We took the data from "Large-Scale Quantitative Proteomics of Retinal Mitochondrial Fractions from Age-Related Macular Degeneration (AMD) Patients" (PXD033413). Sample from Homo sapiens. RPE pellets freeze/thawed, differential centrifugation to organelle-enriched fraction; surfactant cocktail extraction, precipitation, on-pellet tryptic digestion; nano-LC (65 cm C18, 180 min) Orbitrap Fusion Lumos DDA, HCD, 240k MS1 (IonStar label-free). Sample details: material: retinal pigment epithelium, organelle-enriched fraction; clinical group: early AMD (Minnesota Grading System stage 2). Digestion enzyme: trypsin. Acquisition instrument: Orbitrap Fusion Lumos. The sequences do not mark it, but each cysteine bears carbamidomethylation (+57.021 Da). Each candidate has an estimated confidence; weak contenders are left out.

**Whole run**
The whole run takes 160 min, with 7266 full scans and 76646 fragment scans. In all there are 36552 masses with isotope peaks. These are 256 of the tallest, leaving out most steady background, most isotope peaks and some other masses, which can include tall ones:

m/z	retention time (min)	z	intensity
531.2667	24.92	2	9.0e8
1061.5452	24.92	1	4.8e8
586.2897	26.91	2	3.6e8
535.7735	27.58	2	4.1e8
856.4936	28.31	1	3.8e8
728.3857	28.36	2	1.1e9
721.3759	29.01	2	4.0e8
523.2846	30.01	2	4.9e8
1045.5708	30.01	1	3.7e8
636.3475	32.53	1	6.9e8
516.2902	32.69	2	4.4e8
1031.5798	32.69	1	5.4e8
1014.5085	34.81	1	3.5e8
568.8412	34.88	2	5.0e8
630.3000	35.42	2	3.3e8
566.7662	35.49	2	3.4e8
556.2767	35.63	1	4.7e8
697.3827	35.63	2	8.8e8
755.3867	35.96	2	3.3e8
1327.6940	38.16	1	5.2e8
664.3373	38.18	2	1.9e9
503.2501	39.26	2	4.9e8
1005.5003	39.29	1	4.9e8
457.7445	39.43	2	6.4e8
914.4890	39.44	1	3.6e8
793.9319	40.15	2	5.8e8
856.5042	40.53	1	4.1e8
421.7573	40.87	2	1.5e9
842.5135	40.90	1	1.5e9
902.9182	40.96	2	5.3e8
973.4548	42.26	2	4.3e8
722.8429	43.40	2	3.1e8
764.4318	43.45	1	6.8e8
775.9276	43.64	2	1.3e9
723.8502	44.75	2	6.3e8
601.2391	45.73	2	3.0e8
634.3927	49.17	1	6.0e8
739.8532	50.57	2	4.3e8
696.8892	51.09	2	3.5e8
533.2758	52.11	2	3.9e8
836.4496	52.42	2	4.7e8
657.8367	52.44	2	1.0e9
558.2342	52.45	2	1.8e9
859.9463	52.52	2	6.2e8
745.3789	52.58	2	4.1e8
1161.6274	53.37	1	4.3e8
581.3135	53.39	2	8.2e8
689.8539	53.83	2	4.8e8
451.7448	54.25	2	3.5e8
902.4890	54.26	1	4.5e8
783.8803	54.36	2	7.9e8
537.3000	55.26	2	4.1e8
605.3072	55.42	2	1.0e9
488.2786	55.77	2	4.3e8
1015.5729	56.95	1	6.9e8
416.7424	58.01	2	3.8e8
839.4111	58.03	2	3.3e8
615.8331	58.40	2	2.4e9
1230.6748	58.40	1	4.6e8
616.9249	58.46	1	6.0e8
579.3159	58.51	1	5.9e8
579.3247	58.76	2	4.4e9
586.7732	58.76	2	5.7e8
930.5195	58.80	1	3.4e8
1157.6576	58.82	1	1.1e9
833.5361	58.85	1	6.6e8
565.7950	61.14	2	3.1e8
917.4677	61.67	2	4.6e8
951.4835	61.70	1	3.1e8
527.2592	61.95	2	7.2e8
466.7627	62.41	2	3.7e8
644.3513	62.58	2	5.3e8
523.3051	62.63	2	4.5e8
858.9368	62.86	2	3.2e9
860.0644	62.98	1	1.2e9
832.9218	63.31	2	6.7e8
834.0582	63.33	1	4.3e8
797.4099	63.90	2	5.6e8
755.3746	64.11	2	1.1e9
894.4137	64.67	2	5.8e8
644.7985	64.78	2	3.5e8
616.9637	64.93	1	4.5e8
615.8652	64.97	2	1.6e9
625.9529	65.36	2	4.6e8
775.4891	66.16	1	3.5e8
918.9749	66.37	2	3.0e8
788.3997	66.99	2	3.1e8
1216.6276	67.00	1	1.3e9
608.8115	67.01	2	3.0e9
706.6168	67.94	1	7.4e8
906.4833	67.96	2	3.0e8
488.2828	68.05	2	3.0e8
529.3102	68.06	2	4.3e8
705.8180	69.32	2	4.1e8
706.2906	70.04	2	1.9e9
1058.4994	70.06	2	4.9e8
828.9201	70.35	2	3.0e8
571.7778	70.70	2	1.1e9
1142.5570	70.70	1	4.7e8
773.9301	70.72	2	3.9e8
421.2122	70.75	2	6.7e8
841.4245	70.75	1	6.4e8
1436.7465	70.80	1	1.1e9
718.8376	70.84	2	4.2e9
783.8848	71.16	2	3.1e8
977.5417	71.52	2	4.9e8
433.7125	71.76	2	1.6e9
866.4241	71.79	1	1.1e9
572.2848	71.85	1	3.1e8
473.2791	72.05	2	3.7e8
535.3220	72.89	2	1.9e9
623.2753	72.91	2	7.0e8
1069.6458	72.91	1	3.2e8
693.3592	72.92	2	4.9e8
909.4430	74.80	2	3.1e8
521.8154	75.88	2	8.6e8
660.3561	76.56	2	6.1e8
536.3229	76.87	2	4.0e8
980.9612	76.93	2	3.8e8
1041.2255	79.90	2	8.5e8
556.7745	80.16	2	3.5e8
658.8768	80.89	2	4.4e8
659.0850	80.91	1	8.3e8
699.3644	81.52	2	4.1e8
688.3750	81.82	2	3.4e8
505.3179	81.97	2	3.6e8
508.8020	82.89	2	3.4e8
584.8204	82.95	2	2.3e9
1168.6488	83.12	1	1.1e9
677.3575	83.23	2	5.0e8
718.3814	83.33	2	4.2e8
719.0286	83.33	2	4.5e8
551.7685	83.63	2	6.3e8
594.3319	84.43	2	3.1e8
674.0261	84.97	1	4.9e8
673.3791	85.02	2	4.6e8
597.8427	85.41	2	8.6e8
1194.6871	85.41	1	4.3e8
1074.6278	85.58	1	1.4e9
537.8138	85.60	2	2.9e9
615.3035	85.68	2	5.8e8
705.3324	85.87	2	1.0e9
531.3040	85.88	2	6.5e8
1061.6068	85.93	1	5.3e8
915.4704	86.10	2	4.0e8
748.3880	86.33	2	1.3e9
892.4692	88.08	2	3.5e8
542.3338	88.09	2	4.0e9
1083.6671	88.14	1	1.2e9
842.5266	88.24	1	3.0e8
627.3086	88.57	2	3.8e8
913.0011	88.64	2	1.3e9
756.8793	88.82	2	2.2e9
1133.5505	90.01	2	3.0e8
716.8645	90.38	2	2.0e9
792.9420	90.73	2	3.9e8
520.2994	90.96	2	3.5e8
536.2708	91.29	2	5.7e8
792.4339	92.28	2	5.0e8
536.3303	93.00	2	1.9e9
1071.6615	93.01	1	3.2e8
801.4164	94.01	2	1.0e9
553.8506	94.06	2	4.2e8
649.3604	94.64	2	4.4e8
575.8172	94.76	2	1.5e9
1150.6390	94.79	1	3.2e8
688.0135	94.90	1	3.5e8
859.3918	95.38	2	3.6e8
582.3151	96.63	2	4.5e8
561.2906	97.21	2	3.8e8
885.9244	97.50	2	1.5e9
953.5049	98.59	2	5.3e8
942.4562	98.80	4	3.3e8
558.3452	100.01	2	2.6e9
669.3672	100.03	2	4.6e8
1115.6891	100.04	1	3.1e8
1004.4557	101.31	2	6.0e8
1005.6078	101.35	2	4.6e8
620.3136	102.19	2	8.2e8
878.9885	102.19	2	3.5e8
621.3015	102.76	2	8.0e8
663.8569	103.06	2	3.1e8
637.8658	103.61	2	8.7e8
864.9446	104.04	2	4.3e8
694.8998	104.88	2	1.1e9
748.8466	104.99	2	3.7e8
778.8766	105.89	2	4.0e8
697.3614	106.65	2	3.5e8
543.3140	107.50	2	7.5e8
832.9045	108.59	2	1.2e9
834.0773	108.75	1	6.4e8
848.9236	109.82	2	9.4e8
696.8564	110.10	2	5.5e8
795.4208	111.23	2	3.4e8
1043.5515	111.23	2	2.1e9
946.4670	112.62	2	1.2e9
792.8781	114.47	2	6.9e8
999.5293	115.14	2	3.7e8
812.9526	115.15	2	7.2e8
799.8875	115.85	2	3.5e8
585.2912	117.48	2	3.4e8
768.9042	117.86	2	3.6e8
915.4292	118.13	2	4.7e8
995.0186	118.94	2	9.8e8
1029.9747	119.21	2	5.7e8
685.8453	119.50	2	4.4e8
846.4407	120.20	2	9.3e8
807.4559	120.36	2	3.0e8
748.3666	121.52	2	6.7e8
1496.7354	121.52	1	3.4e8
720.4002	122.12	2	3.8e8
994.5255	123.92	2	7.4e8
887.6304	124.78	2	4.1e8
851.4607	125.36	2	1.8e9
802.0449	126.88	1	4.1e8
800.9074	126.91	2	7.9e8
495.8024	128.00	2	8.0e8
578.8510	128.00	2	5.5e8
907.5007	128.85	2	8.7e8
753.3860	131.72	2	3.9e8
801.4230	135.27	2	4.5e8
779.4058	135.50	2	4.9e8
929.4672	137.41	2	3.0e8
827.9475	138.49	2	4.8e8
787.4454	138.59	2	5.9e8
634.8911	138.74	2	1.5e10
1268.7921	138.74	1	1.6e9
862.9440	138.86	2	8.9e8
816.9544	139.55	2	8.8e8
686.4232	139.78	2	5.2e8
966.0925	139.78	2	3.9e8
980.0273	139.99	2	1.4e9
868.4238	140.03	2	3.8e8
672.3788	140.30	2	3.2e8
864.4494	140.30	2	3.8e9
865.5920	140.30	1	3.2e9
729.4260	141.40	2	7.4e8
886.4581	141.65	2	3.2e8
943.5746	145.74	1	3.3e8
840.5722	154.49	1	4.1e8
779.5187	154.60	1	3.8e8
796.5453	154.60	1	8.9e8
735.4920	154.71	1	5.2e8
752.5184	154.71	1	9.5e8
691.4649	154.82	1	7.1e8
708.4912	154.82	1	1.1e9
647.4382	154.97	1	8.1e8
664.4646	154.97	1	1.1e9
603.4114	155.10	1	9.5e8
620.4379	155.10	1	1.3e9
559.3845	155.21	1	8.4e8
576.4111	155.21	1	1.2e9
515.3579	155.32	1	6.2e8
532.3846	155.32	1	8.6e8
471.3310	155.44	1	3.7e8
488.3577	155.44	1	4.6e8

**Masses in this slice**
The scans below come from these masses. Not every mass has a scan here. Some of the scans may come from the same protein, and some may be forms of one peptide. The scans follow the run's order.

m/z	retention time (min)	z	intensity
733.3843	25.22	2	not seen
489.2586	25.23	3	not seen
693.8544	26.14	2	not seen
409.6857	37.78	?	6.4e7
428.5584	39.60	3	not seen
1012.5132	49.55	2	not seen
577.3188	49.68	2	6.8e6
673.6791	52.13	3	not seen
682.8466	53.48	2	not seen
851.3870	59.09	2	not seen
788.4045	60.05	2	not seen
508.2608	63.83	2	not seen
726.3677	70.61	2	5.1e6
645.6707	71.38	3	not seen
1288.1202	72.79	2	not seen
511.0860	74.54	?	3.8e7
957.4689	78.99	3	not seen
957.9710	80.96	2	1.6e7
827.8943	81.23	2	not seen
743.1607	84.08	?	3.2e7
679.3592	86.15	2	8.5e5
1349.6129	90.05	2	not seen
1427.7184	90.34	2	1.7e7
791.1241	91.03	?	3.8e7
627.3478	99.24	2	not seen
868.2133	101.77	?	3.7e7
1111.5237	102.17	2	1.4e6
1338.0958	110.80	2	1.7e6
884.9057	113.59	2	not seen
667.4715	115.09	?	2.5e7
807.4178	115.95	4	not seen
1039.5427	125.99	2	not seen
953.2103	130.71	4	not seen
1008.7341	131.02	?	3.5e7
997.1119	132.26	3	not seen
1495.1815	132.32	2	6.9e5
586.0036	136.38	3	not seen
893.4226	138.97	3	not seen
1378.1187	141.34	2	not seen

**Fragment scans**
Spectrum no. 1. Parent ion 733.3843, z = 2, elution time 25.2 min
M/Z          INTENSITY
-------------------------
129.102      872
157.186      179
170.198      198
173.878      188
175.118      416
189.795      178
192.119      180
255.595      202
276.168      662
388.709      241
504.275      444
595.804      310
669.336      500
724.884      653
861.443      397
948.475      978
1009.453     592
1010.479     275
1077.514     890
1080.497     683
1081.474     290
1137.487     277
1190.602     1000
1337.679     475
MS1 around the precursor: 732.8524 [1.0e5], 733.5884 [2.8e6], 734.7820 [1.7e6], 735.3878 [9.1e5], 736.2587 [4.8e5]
Explained peaks: y1 175.118, y4 504.275, y8 861.443, y9 948.475, y10 1077.514, y12 1337.679, y12 2+ 669.336, b2 276.168, b11 1190.602, b11 2+ 595.804
Ranked matches:
  KFLESGGKDVETR: near certain

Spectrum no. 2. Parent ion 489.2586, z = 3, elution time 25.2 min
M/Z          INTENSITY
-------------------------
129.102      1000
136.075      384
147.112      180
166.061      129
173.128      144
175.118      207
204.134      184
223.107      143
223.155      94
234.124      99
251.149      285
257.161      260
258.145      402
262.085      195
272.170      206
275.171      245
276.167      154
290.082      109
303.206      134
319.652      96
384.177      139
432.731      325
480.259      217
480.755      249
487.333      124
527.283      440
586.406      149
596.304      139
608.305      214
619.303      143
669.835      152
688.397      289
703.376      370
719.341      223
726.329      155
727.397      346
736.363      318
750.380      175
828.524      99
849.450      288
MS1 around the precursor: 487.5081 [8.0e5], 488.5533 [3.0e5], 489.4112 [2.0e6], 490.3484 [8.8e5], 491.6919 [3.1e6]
Explained peaks: y1 175.118, y5 619.303, b2 276.167
Ranked matches:
  KFLESGGKDVETR: very likely

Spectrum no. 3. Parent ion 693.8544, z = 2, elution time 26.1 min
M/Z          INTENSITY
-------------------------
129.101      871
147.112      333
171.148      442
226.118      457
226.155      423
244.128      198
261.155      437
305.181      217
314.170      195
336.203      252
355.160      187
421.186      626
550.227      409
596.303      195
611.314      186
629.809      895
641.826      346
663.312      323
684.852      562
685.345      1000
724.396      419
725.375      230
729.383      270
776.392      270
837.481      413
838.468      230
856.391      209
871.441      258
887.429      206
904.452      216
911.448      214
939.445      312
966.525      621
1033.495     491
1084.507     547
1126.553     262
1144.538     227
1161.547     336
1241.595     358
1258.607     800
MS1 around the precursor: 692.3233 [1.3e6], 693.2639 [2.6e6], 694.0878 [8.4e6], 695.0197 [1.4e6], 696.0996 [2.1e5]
Explained peaks: y1 147.112, y2 261.155, y3 421.186, y4 550.227, y5 663.312, y6 776.392, y7 904.452, y8 1033.495, y9 1161.547, y10 1258.607, y10 2+ 629.809, b2 226.155, b5 611.314, b6 724.396, b7 837.481, b8 966.525, b9 1126.553, y1-H2O 129.101, y2-NH3 244.128, y7-NH3 887.429, y9-NH3 1144.538, b3-H2O 336.203, precursor-H2O 2+ 684.852, precursor-NH3 2+ 685.345, PQ internal 226.118, PQE internal 355.160, PQEQL internal 596.303
Ranked matches:
  KPQEQLLECNK: near certain

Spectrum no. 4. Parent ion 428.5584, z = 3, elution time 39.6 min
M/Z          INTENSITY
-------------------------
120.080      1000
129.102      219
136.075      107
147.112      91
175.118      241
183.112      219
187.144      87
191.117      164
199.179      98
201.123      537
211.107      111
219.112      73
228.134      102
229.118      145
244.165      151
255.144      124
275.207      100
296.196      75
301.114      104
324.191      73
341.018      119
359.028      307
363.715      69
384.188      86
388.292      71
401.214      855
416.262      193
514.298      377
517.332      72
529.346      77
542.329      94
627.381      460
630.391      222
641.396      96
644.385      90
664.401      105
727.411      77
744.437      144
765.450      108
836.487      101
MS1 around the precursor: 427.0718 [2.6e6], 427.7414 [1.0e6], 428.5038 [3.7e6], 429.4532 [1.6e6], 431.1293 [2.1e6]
Explained peaks: y1 147.112, y2 275.207, y3 388.292, y4 517.332, y5 664.401, y6 765.450, y7 836.487, b2 219.112, y1-H2O 129.102, y5-NH3 2+ 324.191, a2 191.117, AND internal 301.114, Imm-F 120.080
Ranked matches:
  FANDATFEIKK: near certain

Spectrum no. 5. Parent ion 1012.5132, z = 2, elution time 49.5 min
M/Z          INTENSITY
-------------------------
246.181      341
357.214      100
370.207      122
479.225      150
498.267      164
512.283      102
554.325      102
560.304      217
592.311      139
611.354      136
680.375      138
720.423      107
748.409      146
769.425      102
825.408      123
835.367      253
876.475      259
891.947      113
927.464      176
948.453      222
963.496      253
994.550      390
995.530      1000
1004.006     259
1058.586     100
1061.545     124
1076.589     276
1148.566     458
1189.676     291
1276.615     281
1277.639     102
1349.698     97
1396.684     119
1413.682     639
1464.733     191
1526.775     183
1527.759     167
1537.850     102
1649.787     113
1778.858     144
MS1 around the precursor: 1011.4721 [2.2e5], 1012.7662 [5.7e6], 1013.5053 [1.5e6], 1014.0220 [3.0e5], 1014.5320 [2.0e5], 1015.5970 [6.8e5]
Explained peaks: y2 246.181, y5 560.304, y7 835.367, y8 948.453, y9 1061.545, y10 1148.566, y11 1276.615, y12 1413.682, y13 1526.775, y16 2+ 891.947, y17 2+ 927.464, b5 370.207, b6 498.267, b7 611.354, b8 748.409, b9 876.475, b10 963.496, b11 1076.589, b12 1189.676, b13 1349.698, b14 1464.733, b16 1649.787, b16 2+ 825.408, b17 1778.858, y3-H2O 357.214, b11-H2O 1058.586, precursor-NH3 2+ 1004.006
Ranked matches:
  VAAGAQIHQSLLCDNAEVK: near certain

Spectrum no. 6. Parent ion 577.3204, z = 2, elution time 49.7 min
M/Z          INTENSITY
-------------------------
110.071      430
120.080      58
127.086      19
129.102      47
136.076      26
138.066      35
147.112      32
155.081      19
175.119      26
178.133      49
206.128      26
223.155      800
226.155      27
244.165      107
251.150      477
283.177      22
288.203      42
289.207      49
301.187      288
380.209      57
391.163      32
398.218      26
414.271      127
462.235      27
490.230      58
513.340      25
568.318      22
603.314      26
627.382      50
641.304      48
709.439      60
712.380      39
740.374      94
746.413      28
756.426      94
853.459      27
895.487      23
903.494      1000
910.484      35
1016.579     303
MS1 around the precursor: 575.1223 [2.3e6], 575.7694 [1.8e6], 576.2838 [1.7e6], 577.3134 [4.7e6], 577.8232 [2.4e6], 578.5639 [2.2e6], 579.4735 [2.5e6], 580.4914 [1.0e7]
Explained peaks: y1 147.112, y2 244.165, y3 301.187, y4 414.271, y5 513.340, y6 627.382, y7 756.426, y8 903.494, y9 1016.579, b2 251.150, b3 398.218, b5 641.304, b6 740.374, b7 853.459, b8 910.484, y1-H2O 129.102, y2-H2O 226.155, y3-H2O 283.177, b3-H2O 380.209, a2 223.155, a6 712.380, precursor-H2O 2+ 568.318, GP-CO internal 127.086, GP internal 155.081, FEN internal 391.163, FENV internal 490.230, Imm-H 110.071, Imm-F 120.080
Ranked matches:
  HIFENVIGPK: near certain

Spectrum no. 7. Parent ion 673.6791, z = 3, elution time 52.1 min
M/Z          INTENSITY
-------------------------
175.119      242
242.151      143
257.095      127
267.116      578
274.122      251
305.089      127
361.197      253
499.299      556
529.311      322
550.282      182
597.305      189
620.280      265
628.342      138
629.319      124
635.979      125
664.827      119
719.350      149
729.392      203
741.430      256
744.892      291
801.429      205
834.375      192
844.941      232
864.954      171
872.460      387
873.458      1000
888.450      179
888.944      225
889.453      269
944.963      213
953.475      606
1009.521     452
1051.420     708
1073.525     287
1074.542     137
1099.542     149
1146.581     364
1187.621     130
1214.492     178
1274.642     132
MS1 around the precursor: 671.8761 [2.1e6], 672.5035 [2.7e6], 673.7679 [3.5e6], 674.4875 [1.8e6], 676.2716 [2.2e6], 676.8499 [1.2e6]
Explained peaks: y1 175.119, y4 499.299, y5 628.342, y6 741.430, y7 872.460, y8 1009.521, y9 1146.581, y10 1274.642, y12 2+ 744.892, y13 2+ 801.429, y14 2+ 844.941, y16 2+ 953.475, b2 274.122, b8 873.458, y10-NH3 2+ 629.319, y15-NH3 2+ 864.954, y16-NH3 2+ 944.963, LQ internal 242.151, CGS internal 305.089
Ranked matches:
  ICGSLTLQHHMLEPVQR: near certain

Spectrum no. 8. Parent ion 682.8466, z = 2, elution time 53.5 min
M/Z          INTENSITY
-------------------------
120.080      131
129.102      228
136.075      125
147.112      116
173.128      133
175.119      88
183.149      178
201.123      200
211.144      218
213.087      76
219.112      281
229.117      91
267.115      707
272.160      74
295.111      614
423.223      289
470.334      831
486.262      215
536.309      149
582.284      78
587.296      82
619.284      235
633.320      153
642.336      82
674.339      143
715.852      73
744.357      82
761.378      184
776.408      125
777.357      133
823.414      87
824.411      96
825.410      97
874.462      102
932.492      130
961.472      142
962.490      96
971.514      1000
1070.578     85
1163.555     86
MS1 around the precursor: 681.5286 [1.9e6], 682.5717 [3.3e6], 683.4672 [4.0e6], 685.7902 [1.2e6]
Explained peaks: y1 147.112, y6 633.320, y7 761.378, y8 874.462, y9 971.514, y9 2+ 486.262, y10 1070.578, b2 295.111, b9 961.472, y1-H2O 129.102, y7-NH3 744.357, a2 267.115, precursor-NH3 2+ 674.339, PL-CO internal 183.149, PL internal 211.144, Imm-Y 136.075
Ranked matches:
  YMVPLQASAQEK: near certain

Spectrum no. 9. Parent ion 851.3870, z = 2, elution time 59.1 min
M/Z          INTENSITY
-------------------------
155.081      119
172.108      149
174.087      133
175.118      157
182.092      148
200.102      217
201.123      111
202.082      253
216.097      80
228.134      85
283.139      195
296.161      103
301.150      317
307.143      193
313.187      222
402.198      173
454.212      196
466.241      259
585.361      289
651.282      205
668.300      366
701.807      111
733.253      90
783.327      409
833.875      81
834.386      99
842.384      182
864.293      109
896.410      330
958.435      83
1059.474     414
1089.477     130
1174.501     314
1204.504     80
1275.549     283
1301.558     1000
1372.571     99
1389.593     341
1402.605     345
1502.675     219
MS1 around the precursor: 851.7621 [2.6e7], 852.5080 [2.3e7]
Explained peaks: y1 175.118, y3 466.241, y5 668.300, y6 783.327, y7 896.410, y8 1059.474, y9 1174.501, y10 1275.549, y11 1389.593, y12 1502.675, b2 200.102, b3 313.187, y11-NH3 1372.571, b2-H2O 182.092, b3-NH3 296.161, a2 172.108, precursor-H2O 2+ 842.384, NT internal 216.097, LN internal 228.134
Ranked matches:
  QALNTDYLDSDYQR: near certain
Apparently also in the isolation window: NSVTPDMMEEMYKK [z=2] - b2 202.082, b3 301.150, b4 402.198, y7 958.435, y8 1089.477, y9 1204.504, y10 1301.558, y11 1402.605

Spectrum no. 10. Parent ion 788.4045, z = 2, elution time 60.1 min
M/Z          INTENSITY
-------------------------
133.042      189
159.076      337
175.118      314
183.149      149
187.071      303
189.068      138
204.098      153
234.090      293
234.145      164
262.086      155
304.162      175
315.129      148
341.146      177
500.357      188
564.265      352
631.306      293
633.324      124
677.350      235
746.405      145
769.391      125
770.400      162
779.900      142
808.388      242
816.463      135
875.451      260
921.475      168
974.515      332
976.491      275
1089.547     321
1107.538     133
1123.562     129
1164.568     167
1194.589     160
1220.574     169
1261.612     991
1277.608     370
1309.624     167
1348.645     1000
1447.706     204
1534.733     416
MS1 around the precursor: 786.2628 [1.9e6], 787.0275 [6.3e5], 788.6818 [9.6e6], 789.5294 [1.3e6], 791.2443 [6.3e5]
Explained peaks: y1 175.118, y2 304.162, y5 633.324, y6 746.405, y7 875.451, y8 974.515, y9 1089.547, y10 1220.574, y11 1277.608, y12 1348.645, y13 1447.706, precursor-NH3 2+ 779.900
Ranked matches:
  KVAGMDVELTVEER: near certain

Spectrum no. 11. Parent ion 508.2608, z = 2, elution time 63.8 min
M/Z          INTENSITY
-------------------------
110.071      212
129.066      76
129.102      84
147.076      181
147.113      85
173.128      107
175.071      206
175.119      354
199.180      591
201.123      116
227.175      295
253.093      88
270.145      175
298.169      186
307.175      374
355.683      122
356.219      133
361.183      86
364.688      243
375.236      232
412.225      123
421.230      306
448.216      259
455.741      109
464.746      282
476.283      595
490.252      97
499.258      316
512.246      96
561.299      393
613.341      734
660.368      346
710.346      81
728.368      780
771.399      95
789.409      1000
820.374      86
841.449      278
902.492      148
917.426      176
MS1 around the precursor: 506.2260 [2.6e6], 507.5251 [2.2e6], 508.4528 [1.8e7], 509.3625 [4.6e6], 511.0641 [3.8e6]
Explained peaks: y1 175.119, y3 375.236, y4 476.283, y5 613.341, y5 2+ 307.175, y6 728.368, y6 2+ 364.688, y7 841.449, y7 2+ 421.230, y8 2+ 464.746, b2 175.071, y5-H2O 2+ 298.169, y6-H2O 2+ 355.683, y7-H2O 2+ 412.225, y8-H2O 2+ 455.741, b3-H2O 270.145, a2 147.076, precursor-H2O 2+ 499.258, SL-CO internal 173.128, SL internal 201.123, DH internal 253.093, Imm-H 110.071
Ranked matches:
  SSLDHTSIR: near certain

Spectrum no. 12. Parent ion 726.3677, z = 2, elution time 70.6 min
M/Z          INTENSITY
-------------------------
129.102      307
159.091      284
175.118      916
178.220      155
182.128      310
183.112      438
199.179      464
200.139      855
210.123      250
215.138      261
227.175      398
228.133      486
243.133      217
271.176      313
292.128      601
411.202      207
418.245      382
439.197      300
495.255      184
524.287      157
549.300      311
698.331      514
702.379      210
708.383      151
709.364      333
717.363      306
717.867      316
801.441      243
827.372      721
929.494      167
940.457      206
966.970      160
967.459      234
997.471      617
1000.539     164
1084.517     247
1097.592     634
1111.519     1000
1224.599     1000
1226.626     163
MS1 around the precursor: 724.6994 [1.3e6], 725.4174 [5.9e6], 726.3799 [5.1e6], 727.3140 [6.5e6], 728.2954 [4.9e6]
Explained peaks: y1 175.118, y5 698.331, y6 827.372, y7 940.457, y8 997.471, y9 1111.519, y10 1224.599, b2 228.133, b2-H2O 210.123, b5-NH3 495.255, a2 200.139, precursor-H2O 2+ 717.363, IE-CO internal 215.138, IE internal 243.133, precursor-H2O 2+ 13C 717.867
Ranked matches:
  QVINGIESCLYR: near certain

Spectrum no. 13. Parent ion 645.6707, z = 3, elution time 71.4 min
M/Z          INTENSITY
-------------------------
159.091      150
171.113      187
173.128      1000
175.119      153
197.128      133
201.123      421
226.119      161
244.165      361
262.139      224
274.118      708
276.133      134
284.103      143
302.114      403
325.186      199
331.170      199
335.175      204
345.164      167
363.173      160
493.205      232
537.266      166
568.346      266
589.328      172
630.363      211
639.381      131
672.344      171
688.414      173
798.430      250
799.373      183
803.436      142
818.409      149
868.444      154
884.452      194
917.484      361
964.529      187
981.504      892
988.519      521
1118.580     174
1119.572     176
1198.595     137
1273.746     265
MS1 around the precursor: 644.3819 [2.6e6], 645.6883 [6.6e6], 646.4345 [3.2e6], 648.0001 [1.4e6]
Explained peaks: y3 335.175, y6 630.363, y16 2+ 818.409, b2 201.123, b11 1119.572, a2 173.128
Ranked matches:
  SLVANPSHLEAADPVVMGK: toss-up

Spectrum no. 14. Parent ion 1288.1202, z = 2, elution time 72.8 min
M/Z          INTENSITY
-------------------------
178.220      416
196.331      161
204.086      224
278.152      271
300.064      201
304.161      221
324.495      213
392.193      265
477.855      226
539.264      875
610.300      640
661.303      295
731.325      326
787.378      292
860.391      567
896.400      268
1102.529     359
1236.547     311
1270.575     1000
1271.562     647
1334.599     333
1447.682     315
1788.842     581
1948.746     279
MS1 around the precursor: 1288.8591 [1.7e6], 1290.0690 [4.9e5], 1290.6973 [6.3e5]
Explained peaks: y2 304.161, y5 661.303, y11 1334.599, y12 1447.682, y15 1788.842, b7 787.378
Ranked matches:
  VKDTEDVPMILVGNKCDLEDER: toss-up

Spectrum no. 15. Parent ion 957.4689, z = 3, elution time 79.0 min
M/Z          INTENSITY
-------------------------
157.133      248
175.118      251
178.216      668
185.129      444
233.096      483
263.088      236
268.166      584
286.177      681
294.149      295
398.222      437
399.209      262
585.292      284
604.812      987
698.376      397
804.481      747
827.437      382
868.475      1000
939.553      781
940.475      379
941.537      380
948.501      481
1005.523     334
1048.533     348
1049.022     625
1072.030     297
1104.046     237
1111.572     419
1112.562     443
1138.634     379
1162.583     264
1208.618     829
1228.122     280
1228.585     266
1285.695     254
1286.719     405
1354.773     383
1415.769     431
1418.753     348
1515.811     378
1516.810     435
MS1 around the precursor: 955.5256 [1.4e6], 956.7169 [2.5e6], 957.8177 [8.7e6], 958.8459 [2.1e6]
Explained peaks: y2 294.149, y7 868.475, y8 1005.523, y13 1418.753, y19 2+ 1048.533, y20 2+ 1112.562, b2 185.129, b3 286.177, y8-CH4SO 941.537, y11-H2O 1286.719, y20-NH3 2+ 1104.046, b3-H2O 268.166, b4-H2O 399.209, a2 157.133
Ranked matches:
  LATMMVQGQEYEAGGSVIHPLNLHM(+15.99)K: very likely

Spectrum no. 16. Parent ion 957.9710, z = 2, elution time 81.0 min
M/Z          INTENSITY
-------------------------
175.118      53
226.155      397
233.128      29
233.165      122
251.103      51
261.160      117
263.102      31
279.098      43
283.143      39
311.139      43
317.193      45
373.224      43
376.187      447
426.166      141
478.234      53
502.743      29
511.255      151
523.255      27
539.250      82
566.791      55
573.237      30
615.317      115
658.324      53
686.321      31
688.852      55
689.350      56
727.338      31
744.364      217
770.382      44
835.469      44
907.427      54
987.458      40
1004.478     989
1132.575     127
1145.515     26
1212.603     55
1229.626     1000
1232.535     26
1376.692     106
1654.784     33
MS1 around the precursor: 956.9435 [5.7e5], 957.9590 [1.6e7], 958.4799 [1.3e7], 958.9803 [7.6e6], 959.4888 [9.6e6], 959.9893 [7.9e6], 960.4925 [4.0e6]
Explained peaks: y1 175.118, y3 317.193, y7 744.364, y8 907.427, y9 1004.478, y9 2+ 502.743, y10 1132.575, y10 2+ 566.791, y11 1229.626, y11 2+ 615.317, y12 1376.692, y12 2+ 688.852, y13 2+ 770.382, y14 1654.784, b2 261.160, b3 376.187, b4 539.250, b5 686.321, y7-NH3 727.338, y9-NH3 987.458, y11-NH3 1212.603, a2 233.165, a4 511.255, a5 658.324, PK internal 226.155, DY-CO internal 251.103, FD internal 263.102, DY internal 279.098, YF-CO internal 283.143, YF internal 311.139, FPK internal 373.224, FDY internal 426.166, FDYF internal 573.237, y12 2+ 13C 689.350
Ranked matches:
  LFDYFPKPYPNSEAAR: near certain

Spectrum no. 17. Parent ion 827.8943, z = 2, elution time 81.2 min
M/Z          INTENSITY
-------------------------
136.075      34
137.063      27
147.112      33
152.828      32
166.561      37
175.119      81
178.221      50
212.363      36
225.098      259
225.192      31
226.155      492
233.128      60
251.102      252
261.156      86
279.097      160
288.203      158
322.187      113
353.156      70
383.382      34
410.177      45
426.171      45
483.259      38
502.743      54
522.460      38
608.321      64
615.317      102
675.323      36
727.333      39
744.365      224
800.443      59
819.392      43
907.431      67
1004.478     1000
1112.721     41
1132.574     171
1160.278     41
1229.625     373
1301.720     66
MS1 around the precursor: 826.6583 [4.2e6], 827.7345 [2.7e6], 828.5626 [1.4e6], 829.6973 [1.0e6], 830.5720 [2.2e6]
Relative to scan 16, this peptide measures about 260.15 Da lighter. Recurring here: that scan's y1, y7, y8, y9, y9 2+, y10, y11 and y11 2+. Shifted by that mass: scan 16's b4 to 279.097 (b2 here).
Explained peaks: y1 175.119, y7 744.365, y8 907.431, y9 1004.478, y9 2+ 502.743, y10 1132.574, y11 1229.625, y11 2+ 615.317, b2 279.097, y7-NH3 727.333, a2 251.102, PK internal 226.155, Imm-Y 136.075
Ranked matches:
  DYFPKPYPNSEAAR: near certain

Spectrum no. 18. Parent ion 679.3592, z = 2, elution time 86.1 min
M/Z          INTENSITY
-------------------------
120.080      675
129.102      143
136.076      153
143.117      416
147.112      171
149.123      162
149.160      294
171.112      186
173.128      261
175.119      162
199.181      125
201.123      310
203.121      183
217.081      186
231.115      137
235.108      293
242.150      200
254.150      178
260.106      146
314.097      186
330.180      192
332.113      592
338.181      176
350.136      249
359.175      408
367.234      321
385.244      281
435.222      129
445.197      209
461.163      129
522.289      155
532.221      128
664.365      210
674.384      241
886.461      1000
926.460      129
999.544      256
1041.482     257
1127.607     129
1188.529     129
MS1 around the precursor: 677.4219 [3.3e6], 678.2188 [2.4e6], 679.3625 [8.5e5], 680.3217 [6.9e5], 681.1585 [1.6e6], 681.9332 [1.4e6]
Explained peaks: y1 175.119, y6 674.384, y8 886.461, y9 999.544, y10 1127.607, b2 231.115, b3 359.175, y8-NH3 2+ 435.222, a2 203.121
Ranked matches:
  VMQLPDSGLEIR: very likely
Apparently also in the isolation window: AVM(+15.99)DDFAAFVEK [z=2] - y1 147.112, b2 171.112, y4 522.289, y6 664.365, y8 926.460, y9 1041.482, y10 1188.529

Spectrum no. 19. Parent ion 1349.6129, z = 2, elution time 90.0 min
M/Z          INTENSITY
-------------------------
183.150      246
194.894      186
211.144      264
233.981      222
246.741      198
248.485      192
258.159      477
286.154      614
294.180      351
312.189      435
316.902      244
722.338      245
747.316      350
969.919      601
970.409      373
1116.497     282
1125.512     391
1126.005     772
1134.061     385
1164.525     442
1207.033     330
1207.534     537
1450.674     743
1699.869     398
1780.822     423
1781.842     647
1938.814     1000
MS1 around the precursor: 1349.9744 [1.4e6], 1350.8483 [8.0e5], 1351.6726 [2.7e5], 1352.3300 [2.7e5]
Explained peaks: y6 747.316, y10 1164.525, y17 1938.814, y17 2+ 969.919, y20 2+ 1125.512, y21 2+ 1207.033, b2 286.154, y20-H2O 2+ 1116.497, a2 258.159, PLT-H2O internal 294.180, PLT internal 312.189, y20 2+ 13C 1126.005, y21 2+ 13C 1207.534
Ranked matches:
  WVYPLTPEANFTDSTTQSCTHSR: toss-up

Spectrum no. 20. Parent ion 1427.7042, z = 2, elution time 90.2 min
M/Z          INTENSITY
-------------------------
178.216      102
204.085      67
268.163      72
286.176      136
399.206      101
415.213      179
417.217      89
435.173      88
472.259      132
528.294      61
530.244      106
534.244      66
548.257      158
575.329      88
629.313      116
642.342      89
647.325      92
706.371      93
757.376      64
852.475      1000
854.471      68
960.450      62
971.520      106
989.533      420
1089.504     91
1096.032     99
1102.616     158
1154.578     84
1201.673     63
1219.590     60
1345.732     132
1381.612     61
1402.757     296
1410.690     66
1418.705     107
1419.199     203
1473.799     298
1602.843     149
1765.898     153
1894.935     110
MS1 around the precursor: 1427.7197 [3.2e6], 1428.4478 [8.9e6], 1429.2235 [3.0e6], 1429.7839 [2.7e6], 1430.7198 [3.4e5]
Against scan 15, the neutral mass is about 15.99 Da lighter. Recurring here: scan 15's b3. Shifted by that mass: scan 15's y7 to 852.475, y8 to 989.533, y13 to 1402.757.
Explained peaks: y3 415.213, y4 528.294, y5 642.342, y7 852.475, y8 989.533, y9 1102.616, y10 1201.673, y12 1345.732, y13 1402.757, y14 1473.799, y15 1602.843, y16 1765.898, y17 1894.935, y22 2+ 1219.590, b3 286.176, b4 417.217, b5 548.257, b6 647.325, b9 960.450, b10 1089.504, b12 1381.612, y20-NH3 2+ 1096.032, b3-H2O 268.163, b4-H2O 399.206, b5-H2O 530.244, b6-H2O 629.313, b7-H2O 757.376, precursor-H2O 2+ 1418.705, precursor-NH3 2+ 1419.199, ATMM internal 435.173, PLNLH internal 575.329, PLNLHM internal 706.371
Ranked matches:
  LATMMVQGQEYEAGGSVIHPLNLHMK: near certain

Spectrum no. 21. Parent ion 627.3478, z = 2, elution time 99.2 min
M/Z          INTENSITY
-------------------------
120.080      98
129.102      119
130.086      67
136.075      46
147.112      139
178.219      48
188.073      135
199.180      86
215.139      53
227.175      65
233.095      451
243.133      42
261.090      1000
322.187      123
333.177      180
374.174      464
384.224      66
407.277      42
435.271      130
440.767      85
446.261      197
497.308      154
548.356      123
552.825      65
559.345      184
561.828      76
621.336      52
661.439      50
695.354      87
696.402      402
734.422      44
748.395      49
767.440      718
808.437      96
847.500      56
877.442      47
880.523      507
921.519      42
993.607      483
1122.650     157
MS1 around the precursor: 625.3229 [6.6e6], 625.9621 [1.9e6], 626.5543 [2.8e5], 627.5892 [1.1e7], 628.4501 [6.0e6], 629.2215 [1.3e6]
Explained peaks: y1 147.112, y3 333.177, y4 446.261, y5 559.345, y6 696.402, y7 767.440, y7 2+ 384.224, y8 880.523, y8 2+ 440.767, y9 993.607, y9 2+ 497.308, y10 1122.650, y10 2+ 561.828, b2 261.090, b3 374.174, b6 695.354, b7 808.437, b8 921.519, y1-H2O 129.102, y1-NH3 130.086, y10-H2O 2+ 552.825, a2 233.095, LL-CO internal 199.180, EL-CO internal 215.139, LL internal 227.175, EL internal 243.133, LAH internal 322.187, LLAH internal 435.271
Ranked matches:
  MELLAHLLGEK: near certain

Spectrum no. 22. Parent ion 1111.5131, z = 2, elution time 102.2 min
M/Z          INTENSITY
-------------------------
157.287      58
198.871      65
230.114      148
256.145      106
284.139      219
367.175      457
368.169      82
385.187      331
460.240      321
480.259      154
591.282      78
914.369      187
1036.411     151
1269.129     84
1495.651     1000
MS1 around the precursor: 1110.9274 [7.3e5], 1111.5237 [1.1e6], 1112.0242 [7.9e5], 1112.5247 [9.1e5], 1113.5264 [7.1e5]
Explained peaks: y4 460.240, y5 591.282, y7 914.369, y13 1495.651, b2 230.114, PW-CO internal 256.145, PW internal 284.139, PWT-H2O internal 367.175, PWT internal 385.187
Ranked matches:
  TQPWTIPANEAVCYMPESK: very likely

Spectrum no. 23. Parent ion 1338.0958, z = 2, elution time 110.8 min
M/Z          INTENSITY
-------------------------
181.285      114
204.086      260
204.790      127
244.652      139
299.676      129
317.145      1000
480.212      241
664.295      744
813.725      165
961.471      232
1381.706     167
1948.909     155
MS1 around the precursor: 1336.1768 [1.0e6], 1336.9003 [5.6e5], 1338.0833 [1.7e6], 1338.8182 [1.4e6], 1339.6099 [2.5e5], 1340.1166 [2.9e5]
Explained peaks: y4 317.145, y5 480.212, y7 664.295, y10 961.471
Ranked matches:
  EAQYNNFSGNSLPEYPTVPSYPGSG: toss-up

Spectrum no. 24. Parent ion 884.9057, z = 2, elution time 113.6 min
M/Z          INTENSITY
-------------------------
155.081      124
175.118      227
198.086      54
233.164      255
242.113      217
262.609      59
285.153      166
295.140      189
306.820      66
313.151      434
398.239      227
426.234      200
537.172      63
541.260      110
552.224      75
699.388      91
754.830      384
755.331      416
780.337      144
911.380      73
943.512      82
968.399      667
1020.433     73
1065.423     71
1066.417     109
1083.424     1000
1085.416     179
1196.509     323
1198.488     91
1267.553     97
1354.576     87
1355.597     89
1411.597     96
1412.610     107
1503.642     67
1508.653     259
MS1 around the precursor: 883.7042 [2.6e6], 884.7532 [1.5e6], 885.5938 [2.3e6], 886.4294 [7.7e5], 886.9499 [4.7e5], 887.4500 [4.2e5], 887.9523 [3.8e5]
Explained peaks: y1 175.118, y4 552.224, y6 780.337, y7 911.380, y8 968.399, y9 1083.424, y10 1196.509, y11 1267.553, y12 1354.576, y13 1411.597, y14 1508.653, y14 2+ 754.830, y9-H2O 1065.423, a2 233.164, PG internal 155.081, PGS internal 242.113, PGSA internal 313.151, PGSAL internal 426.234, PGSALN(+0.98) internal 541.260, y14 2+ 13C 755.331, y13 13C 1412.610
Ranked matches:
  FIPGSALN(+0.98)GMVEMMDR: near certain

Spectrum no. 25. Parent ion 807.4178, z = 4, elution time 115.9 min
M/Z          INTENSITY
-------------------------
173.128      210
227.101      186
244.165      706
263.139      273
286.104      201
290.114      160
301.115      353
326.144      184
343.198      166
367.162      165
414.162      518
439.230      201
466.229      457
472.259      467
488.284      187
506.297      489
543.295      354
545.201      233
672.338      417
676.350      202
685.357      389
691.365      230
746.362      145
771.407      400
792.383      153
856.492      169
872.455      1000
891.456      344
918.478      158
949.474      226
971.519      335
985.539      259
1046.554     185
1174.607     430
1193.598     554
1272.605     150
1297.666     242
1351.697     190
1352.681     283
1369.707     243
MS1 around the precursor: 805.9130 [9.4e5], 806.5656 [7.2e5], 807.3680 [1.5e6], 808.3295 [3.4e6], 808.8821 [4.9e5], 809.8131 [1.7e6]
Explained peaks: y2 244.165, y4 472.259, y5 543.295, y6 672.338, y7 771.407, y8 872.455, y9 985.539, y13 1369.707, y13 2+ 685.357, b4 506.297, b8 856.492, b9 971.519, y13-H2O 1351.697, y13-NH3 1352.681, y13-H2O 2+ 676.350, b4-H2O 488.284, PE internal 227.101, PPGVD internal 466.229
Ranked matches:
  KYTLPPGVDPTQVSSSLSPEGTLTVEAPMPK: very likely

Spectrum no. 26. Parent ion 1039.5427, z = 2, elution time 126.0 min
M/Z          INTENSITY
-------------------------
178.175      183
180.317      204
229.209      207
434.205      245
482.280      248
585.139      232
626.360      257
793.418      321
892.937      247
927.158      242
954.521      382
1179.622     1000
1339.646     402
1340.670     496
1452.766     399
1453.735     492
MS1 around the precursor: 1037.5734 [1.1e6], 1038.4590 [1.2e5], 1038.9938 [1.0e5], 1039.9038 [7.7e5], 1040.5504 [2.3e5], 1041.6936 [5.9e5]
Explained peaks: y4 482.280, y8 954.521, y11 1179.622, y12 1339.646, y13 1452.766, b6 626.360
Ranked matches:
  LLADNVICPGAPDFLAHVR: very likely

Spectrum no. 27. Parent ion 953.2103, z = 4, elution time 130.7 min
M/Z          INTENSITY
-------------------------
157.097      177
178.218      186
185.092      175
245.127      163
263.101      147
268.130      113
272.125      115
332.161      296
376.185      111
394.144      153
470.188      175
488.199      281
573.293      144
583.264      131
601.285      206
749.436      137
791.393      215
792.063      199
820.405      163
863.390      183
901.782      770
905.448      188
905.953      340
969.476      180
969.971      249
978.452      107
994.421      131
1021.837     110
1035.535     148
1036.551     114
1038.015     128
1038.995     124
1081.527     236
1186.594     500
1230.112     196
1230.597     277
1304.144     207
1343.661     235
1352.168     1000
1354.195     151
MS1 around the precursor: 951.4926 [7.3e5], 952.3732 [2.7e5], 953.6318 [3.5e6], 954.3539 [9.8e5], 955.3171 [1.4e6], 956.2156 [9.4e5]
Explained peaks: y7 749.436, y17 2+ 905.448, y18 2+ 969.476, y19 2+ 1038.015, y20 2+ 1081.527, y22 2+ 1186.594, y22 3+ 791.393, y23 2+ 1230.112, y23 3+ 820.405, y25 2+ 1352.168, y25 3+ 901.782, b2 185.092, b3 272.125, b5 488.199, b6 601.285, b8 863.390, b9 994.421, b27 3+ 978.452, y2-NH3 245.127, y25-NH3 2+ 1343.661, b5-H2O 470.188, b6-H2O 583.264, a2 157.097, FD internal 263.101, PFS internal 332.161, DIF internal 376.185, FDM internal 394.144, y17 2+ 13C 905.953, y18 2+ 13C 969.971
Ranked matches:
  SPSTDIFDMIPFSPISHQSSMPTRN(+0.98)GTQPPPVPSR: likely
  SPSTDIFDMIPFSPISHQSSMPTRNGTQ(+0.98)PPPVPSR: long shot

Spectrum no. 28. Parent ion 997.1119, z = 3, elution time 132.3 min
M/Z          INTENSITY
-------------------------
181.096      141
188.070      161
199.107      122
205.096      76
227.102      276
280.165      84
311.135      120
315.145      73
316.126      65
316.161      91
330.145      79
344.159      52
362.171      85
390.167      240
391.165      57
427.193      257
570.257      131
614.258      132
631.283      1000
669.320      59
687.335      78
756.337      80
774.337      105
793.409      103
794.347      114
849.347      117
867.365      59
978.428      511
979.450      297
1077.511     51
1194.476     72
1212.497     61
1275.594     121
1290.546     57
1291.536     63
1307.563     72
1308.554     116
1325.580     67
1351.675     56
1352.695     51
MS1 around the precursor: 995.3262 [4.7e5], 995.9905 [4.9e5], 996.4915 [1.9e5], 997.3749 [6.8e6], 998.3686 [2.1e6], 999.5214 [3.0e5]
Explained peaks: y1 205.096, y6 631.283, y7 794.347, y9 978.428, y10 1077.511, y12 1275.594, b7 867.365, b11 1212.497, b12 1325.580, y2-H2O 315.145, y2-NH3 316.126, y6-NH3 614.258, b3-H2O 311.135, b7-H2O 849.347, b11-H2O 1194.476, b12-H2O 1307.563, b12-NH3 1308.554, PT-H2O internal 181.096, PT internal 199.107, PE internal 227.102, YPT-H2O internal 344.159, YPT internal 362.171, PEY internal 390.167, PGSGQ internal 427.193, PEYPTV internal 687.335
Ranked matches:
  EAQYNNFSGNSLPEYPTVPSYPGSGQW: very likely

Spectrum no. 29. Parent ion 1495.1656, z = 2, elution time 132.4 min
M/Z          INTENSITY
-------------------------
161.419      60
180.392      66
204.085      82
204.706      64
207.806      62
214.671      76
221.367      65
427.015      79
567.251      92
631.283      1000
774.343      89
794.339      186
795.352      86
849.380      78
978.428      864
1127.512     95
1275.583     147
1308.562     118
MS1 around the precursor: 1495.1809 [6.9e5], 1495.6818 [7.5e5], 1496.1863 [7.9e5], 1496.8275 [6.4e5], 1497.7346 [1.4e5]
The same neutral mass as scan 28, at another charge and at about the same time. Recurring here: scan 28's y6, y7, y9 and y12.
Explained peaks: y6 631.283, y7 794.339, y9 978.428, y12 1275.583, b12-NH3 1308.562
Ranked matches:
  EAQYNNFSGNSLPEYPTVPSYPGSGQW: toss-up

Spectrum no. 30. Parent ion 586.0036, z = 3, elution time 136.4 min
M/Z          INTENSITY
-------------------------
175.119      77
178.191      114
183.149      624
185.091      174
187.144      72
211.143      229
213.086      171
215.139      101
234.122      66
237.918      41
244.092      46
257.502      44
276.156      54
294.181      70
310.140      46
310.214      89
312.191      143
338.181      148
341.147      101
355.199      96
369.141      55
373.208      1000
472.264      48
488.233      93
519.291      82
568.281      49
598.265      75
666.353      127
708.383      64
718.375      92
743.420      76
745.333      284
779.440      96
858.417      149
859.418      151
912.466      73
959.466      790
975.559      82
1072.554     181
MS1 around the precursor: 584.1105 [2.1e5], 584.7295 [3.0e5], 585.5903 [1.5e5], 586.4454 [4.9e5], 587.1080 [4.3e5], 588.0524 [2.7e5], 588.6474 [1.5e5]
Explained peaks: y1 175.119, y5 519.291, y6 666.353, y7 779.440, y9 975.559, b2 215.139, b3-H2O 310.214, a2 187.144
Ranked matches:
  ITIIPQDPVLFSGSLR: very likely

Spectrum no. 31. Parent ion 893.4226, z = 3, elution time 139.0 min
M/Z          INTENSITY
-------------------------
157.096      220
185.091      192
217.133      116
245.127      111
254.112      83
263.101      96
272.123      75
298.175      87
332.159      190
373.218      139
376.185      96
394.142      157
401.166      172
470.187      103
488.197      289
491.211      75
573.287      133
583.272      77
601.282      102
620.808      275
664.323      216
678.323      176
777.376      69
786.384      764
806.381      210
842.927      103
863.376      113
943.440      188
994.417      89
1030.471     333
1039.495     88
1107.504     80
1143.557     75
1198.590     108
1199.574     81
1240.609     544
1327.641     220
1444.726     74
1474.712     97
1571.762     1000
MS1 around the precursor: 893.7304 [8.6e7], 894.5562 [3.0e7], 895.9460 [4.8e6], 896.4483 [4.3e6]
Explained peaks: y3 373.218, y6 678.323, y7 806.381, y8 943.440, y9 1030.471, y10 1143.557, y11 1240.609, y11 2+ 620.808, y12 1327.641, y12 2+ 664.323, y13 1474.712, y14 1571.762, y14 2+ 786.384, y15 2+ 842.927, y18 2+ 1039.495, b2 185.091, b3 272.123, b5 488.197, b6 601.282, b8 863.376, b9 994.417, b10 1107.504, y14-H2O 2+ 777.376, b3-H2O 254.112, b5-H2O 470.187, b6-H2O 583.272, a2 157.096, a6 573.287, PF-CO internal 217.133, PF internal 245.127, FD internal 263.101, SPI internal 298.175, PFS internal 332.159, DIF internal 376.185, FDM internal 394.142, PSTD internal 401.166, DIFD internal 491.211
Ranked matches:
  SPSTDIFDMIPFSPISHQSSMPTR: near certain

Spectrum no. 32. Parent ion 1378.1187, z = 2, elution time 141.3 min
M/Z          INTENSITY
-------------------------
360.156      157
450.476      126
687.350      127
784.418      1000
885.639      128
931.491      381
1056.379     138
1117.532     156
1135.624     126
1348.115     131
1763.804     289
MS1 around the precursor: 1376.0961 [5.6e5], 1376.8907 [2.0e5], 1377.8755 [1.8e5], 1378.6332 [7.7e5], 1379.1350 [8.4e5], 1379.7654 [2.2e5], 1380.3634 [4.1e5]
Explained peaks: y7 784.418, y8 931.491, y10 1117.532, y16 1763.804, PFD internal 360.156
Ranked matches:
  DLFGAEPFDPFNCGAADFPPDIQSK: toss-up

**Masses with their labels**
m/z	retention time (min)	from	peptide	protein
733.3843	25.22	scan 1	KFLESGGKDVETR	GULP1
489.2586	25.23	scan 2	KFLESGGKDVETR	GULP1
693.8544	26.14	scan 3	KPQEQLLECNK	SLC2A12
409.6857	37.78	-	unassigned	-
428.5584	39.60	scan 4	FANDATFEIKK	PDHA1
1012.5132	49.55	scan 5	VAAGAQIHQSLLCDNAEVK	EIF2B5
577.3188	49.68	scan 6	HIFENVIGPK	ABCC1
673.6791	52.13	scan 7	ICGSLTLQHHMLEPVQR	FGD4
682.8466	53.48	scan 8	YMVPLQASAQEK	SLC22A6
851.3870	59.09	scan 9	QALNTDYLDSDYQR	ENDOD1
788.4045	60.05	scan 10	KVAGMDVELTVEER	YWHAE
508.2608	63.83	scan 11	SSLDHTSIR	CYC1
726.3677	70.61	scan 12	QVINGIESCLYR	ENDOD1
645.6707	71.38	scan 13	SLVANPSHLEAADPVVMGK (uncertain)	OGDH, if the peptide is right
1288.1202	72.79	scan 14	VKDTEDVPMILVGNKCDLEDER (uncertain)	RAP1A, if the peptide is right
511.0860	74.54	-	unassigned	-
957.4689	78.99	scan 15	LATMMVQGQEYEAGGSVIHPLNLHM(+15.99)K	PCYOX1
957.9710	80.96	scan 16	LFDYFPKPYPNSEAAR	CYC1
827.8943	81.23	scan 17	DYFPKPYPNSEAAR	CYC1
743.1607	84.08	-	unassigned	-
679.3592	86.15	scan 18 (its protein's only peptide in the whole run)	VMQLPDSGLEIR	DVL1 (or a close relative) (rests on one peptide)
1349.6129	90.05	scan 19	WVYPLTPEANFTDSTTQSCTHSR (uncertain)	EIF2B5, if the peptide is right
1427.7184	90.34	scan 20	LATMMVQGQEYEAGGSVIHPLNLHMK	PCYOX1
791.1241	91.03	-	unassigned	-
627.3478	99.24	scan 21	MELLAHLLGEK	GSTK1
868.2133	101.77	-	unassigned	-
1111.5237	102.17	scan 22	TQPWTIPANEAVCYMPESK	IARS2
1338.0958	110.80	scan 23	EAQYNNFSGNSLPEYPTVPSYPGSG (uncertain)	SCAMP4, if the peptide is right
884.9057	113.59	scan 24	FIPGSALN(+0.98)GMVEMMDR	IARS2
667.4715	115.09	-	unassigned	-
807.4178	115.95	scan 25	KYTLPPGVDPTQVSSSLSPEGTLTVEAPMPK	HSPB1
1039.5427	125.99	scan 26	LLADNVICPGAPDFLAHVR	COMT
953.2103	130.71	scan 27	SPSTDIFDMIPFSPISHQSSMPTRN(+0.98)GTQPPPVPSR (site uncertain)	GULP1
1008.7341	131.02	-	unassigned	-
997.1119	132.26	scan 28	EAQYNNFSGNSLPEYPTVPSYPGSGQW	SCAMP4
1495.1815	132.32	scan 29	EAQYNNFSGNSLPEYPTVPSYPGSGQW (uncertain)	SCAMP4, if the peptide is right
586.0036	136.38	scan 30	ITIIPQDPVLFSGSLR	ABCC1
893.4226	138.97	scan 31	SPSTDIFDMIPFSPISHQSSMPTR	GULP1
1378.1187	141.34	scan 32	DLFGAEPFDPFNCGAADFPPDIQSK (uncertain)	GULP1, if the peptide is right

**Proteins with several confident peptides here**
- Scans 1, 2, 27 and 31: 3 peptides of PTB domain-containing engulfment adapter protein 1 (GULP1, Q9UBP9). These scans cover residues 151-163 and 211-245 of its 304 residues. Scan 32 may belong here too.
- Scans 6 and 30: 2 peptides of Multidrug resistance-associated protein 1 (ABCC1, P33527). These scans cover residues 805-814 and 1370-1385 of its 1531 residues.
- Scans 9 and 12: 2 peptides of Endonuclease domain-containing 1 protein (ENDOD1, O94919). These scans cover residues 128-141 and 367-378 of its 500 residues.
- Scans 11, 16 and 17: 3 peptides of Cytochrome c1, heme protein, mitochondrial (CYC1, P08574). These scans cover residues 103-111 and 171-186 of its 325 residues.
- Scans 22 and 24: 2 peptides of Isoleucine--tRNA ligase, mitochondrial (IARS2, Q9NSE4). These scans cover residues 299-317 and 501-516 of its 1012 residues.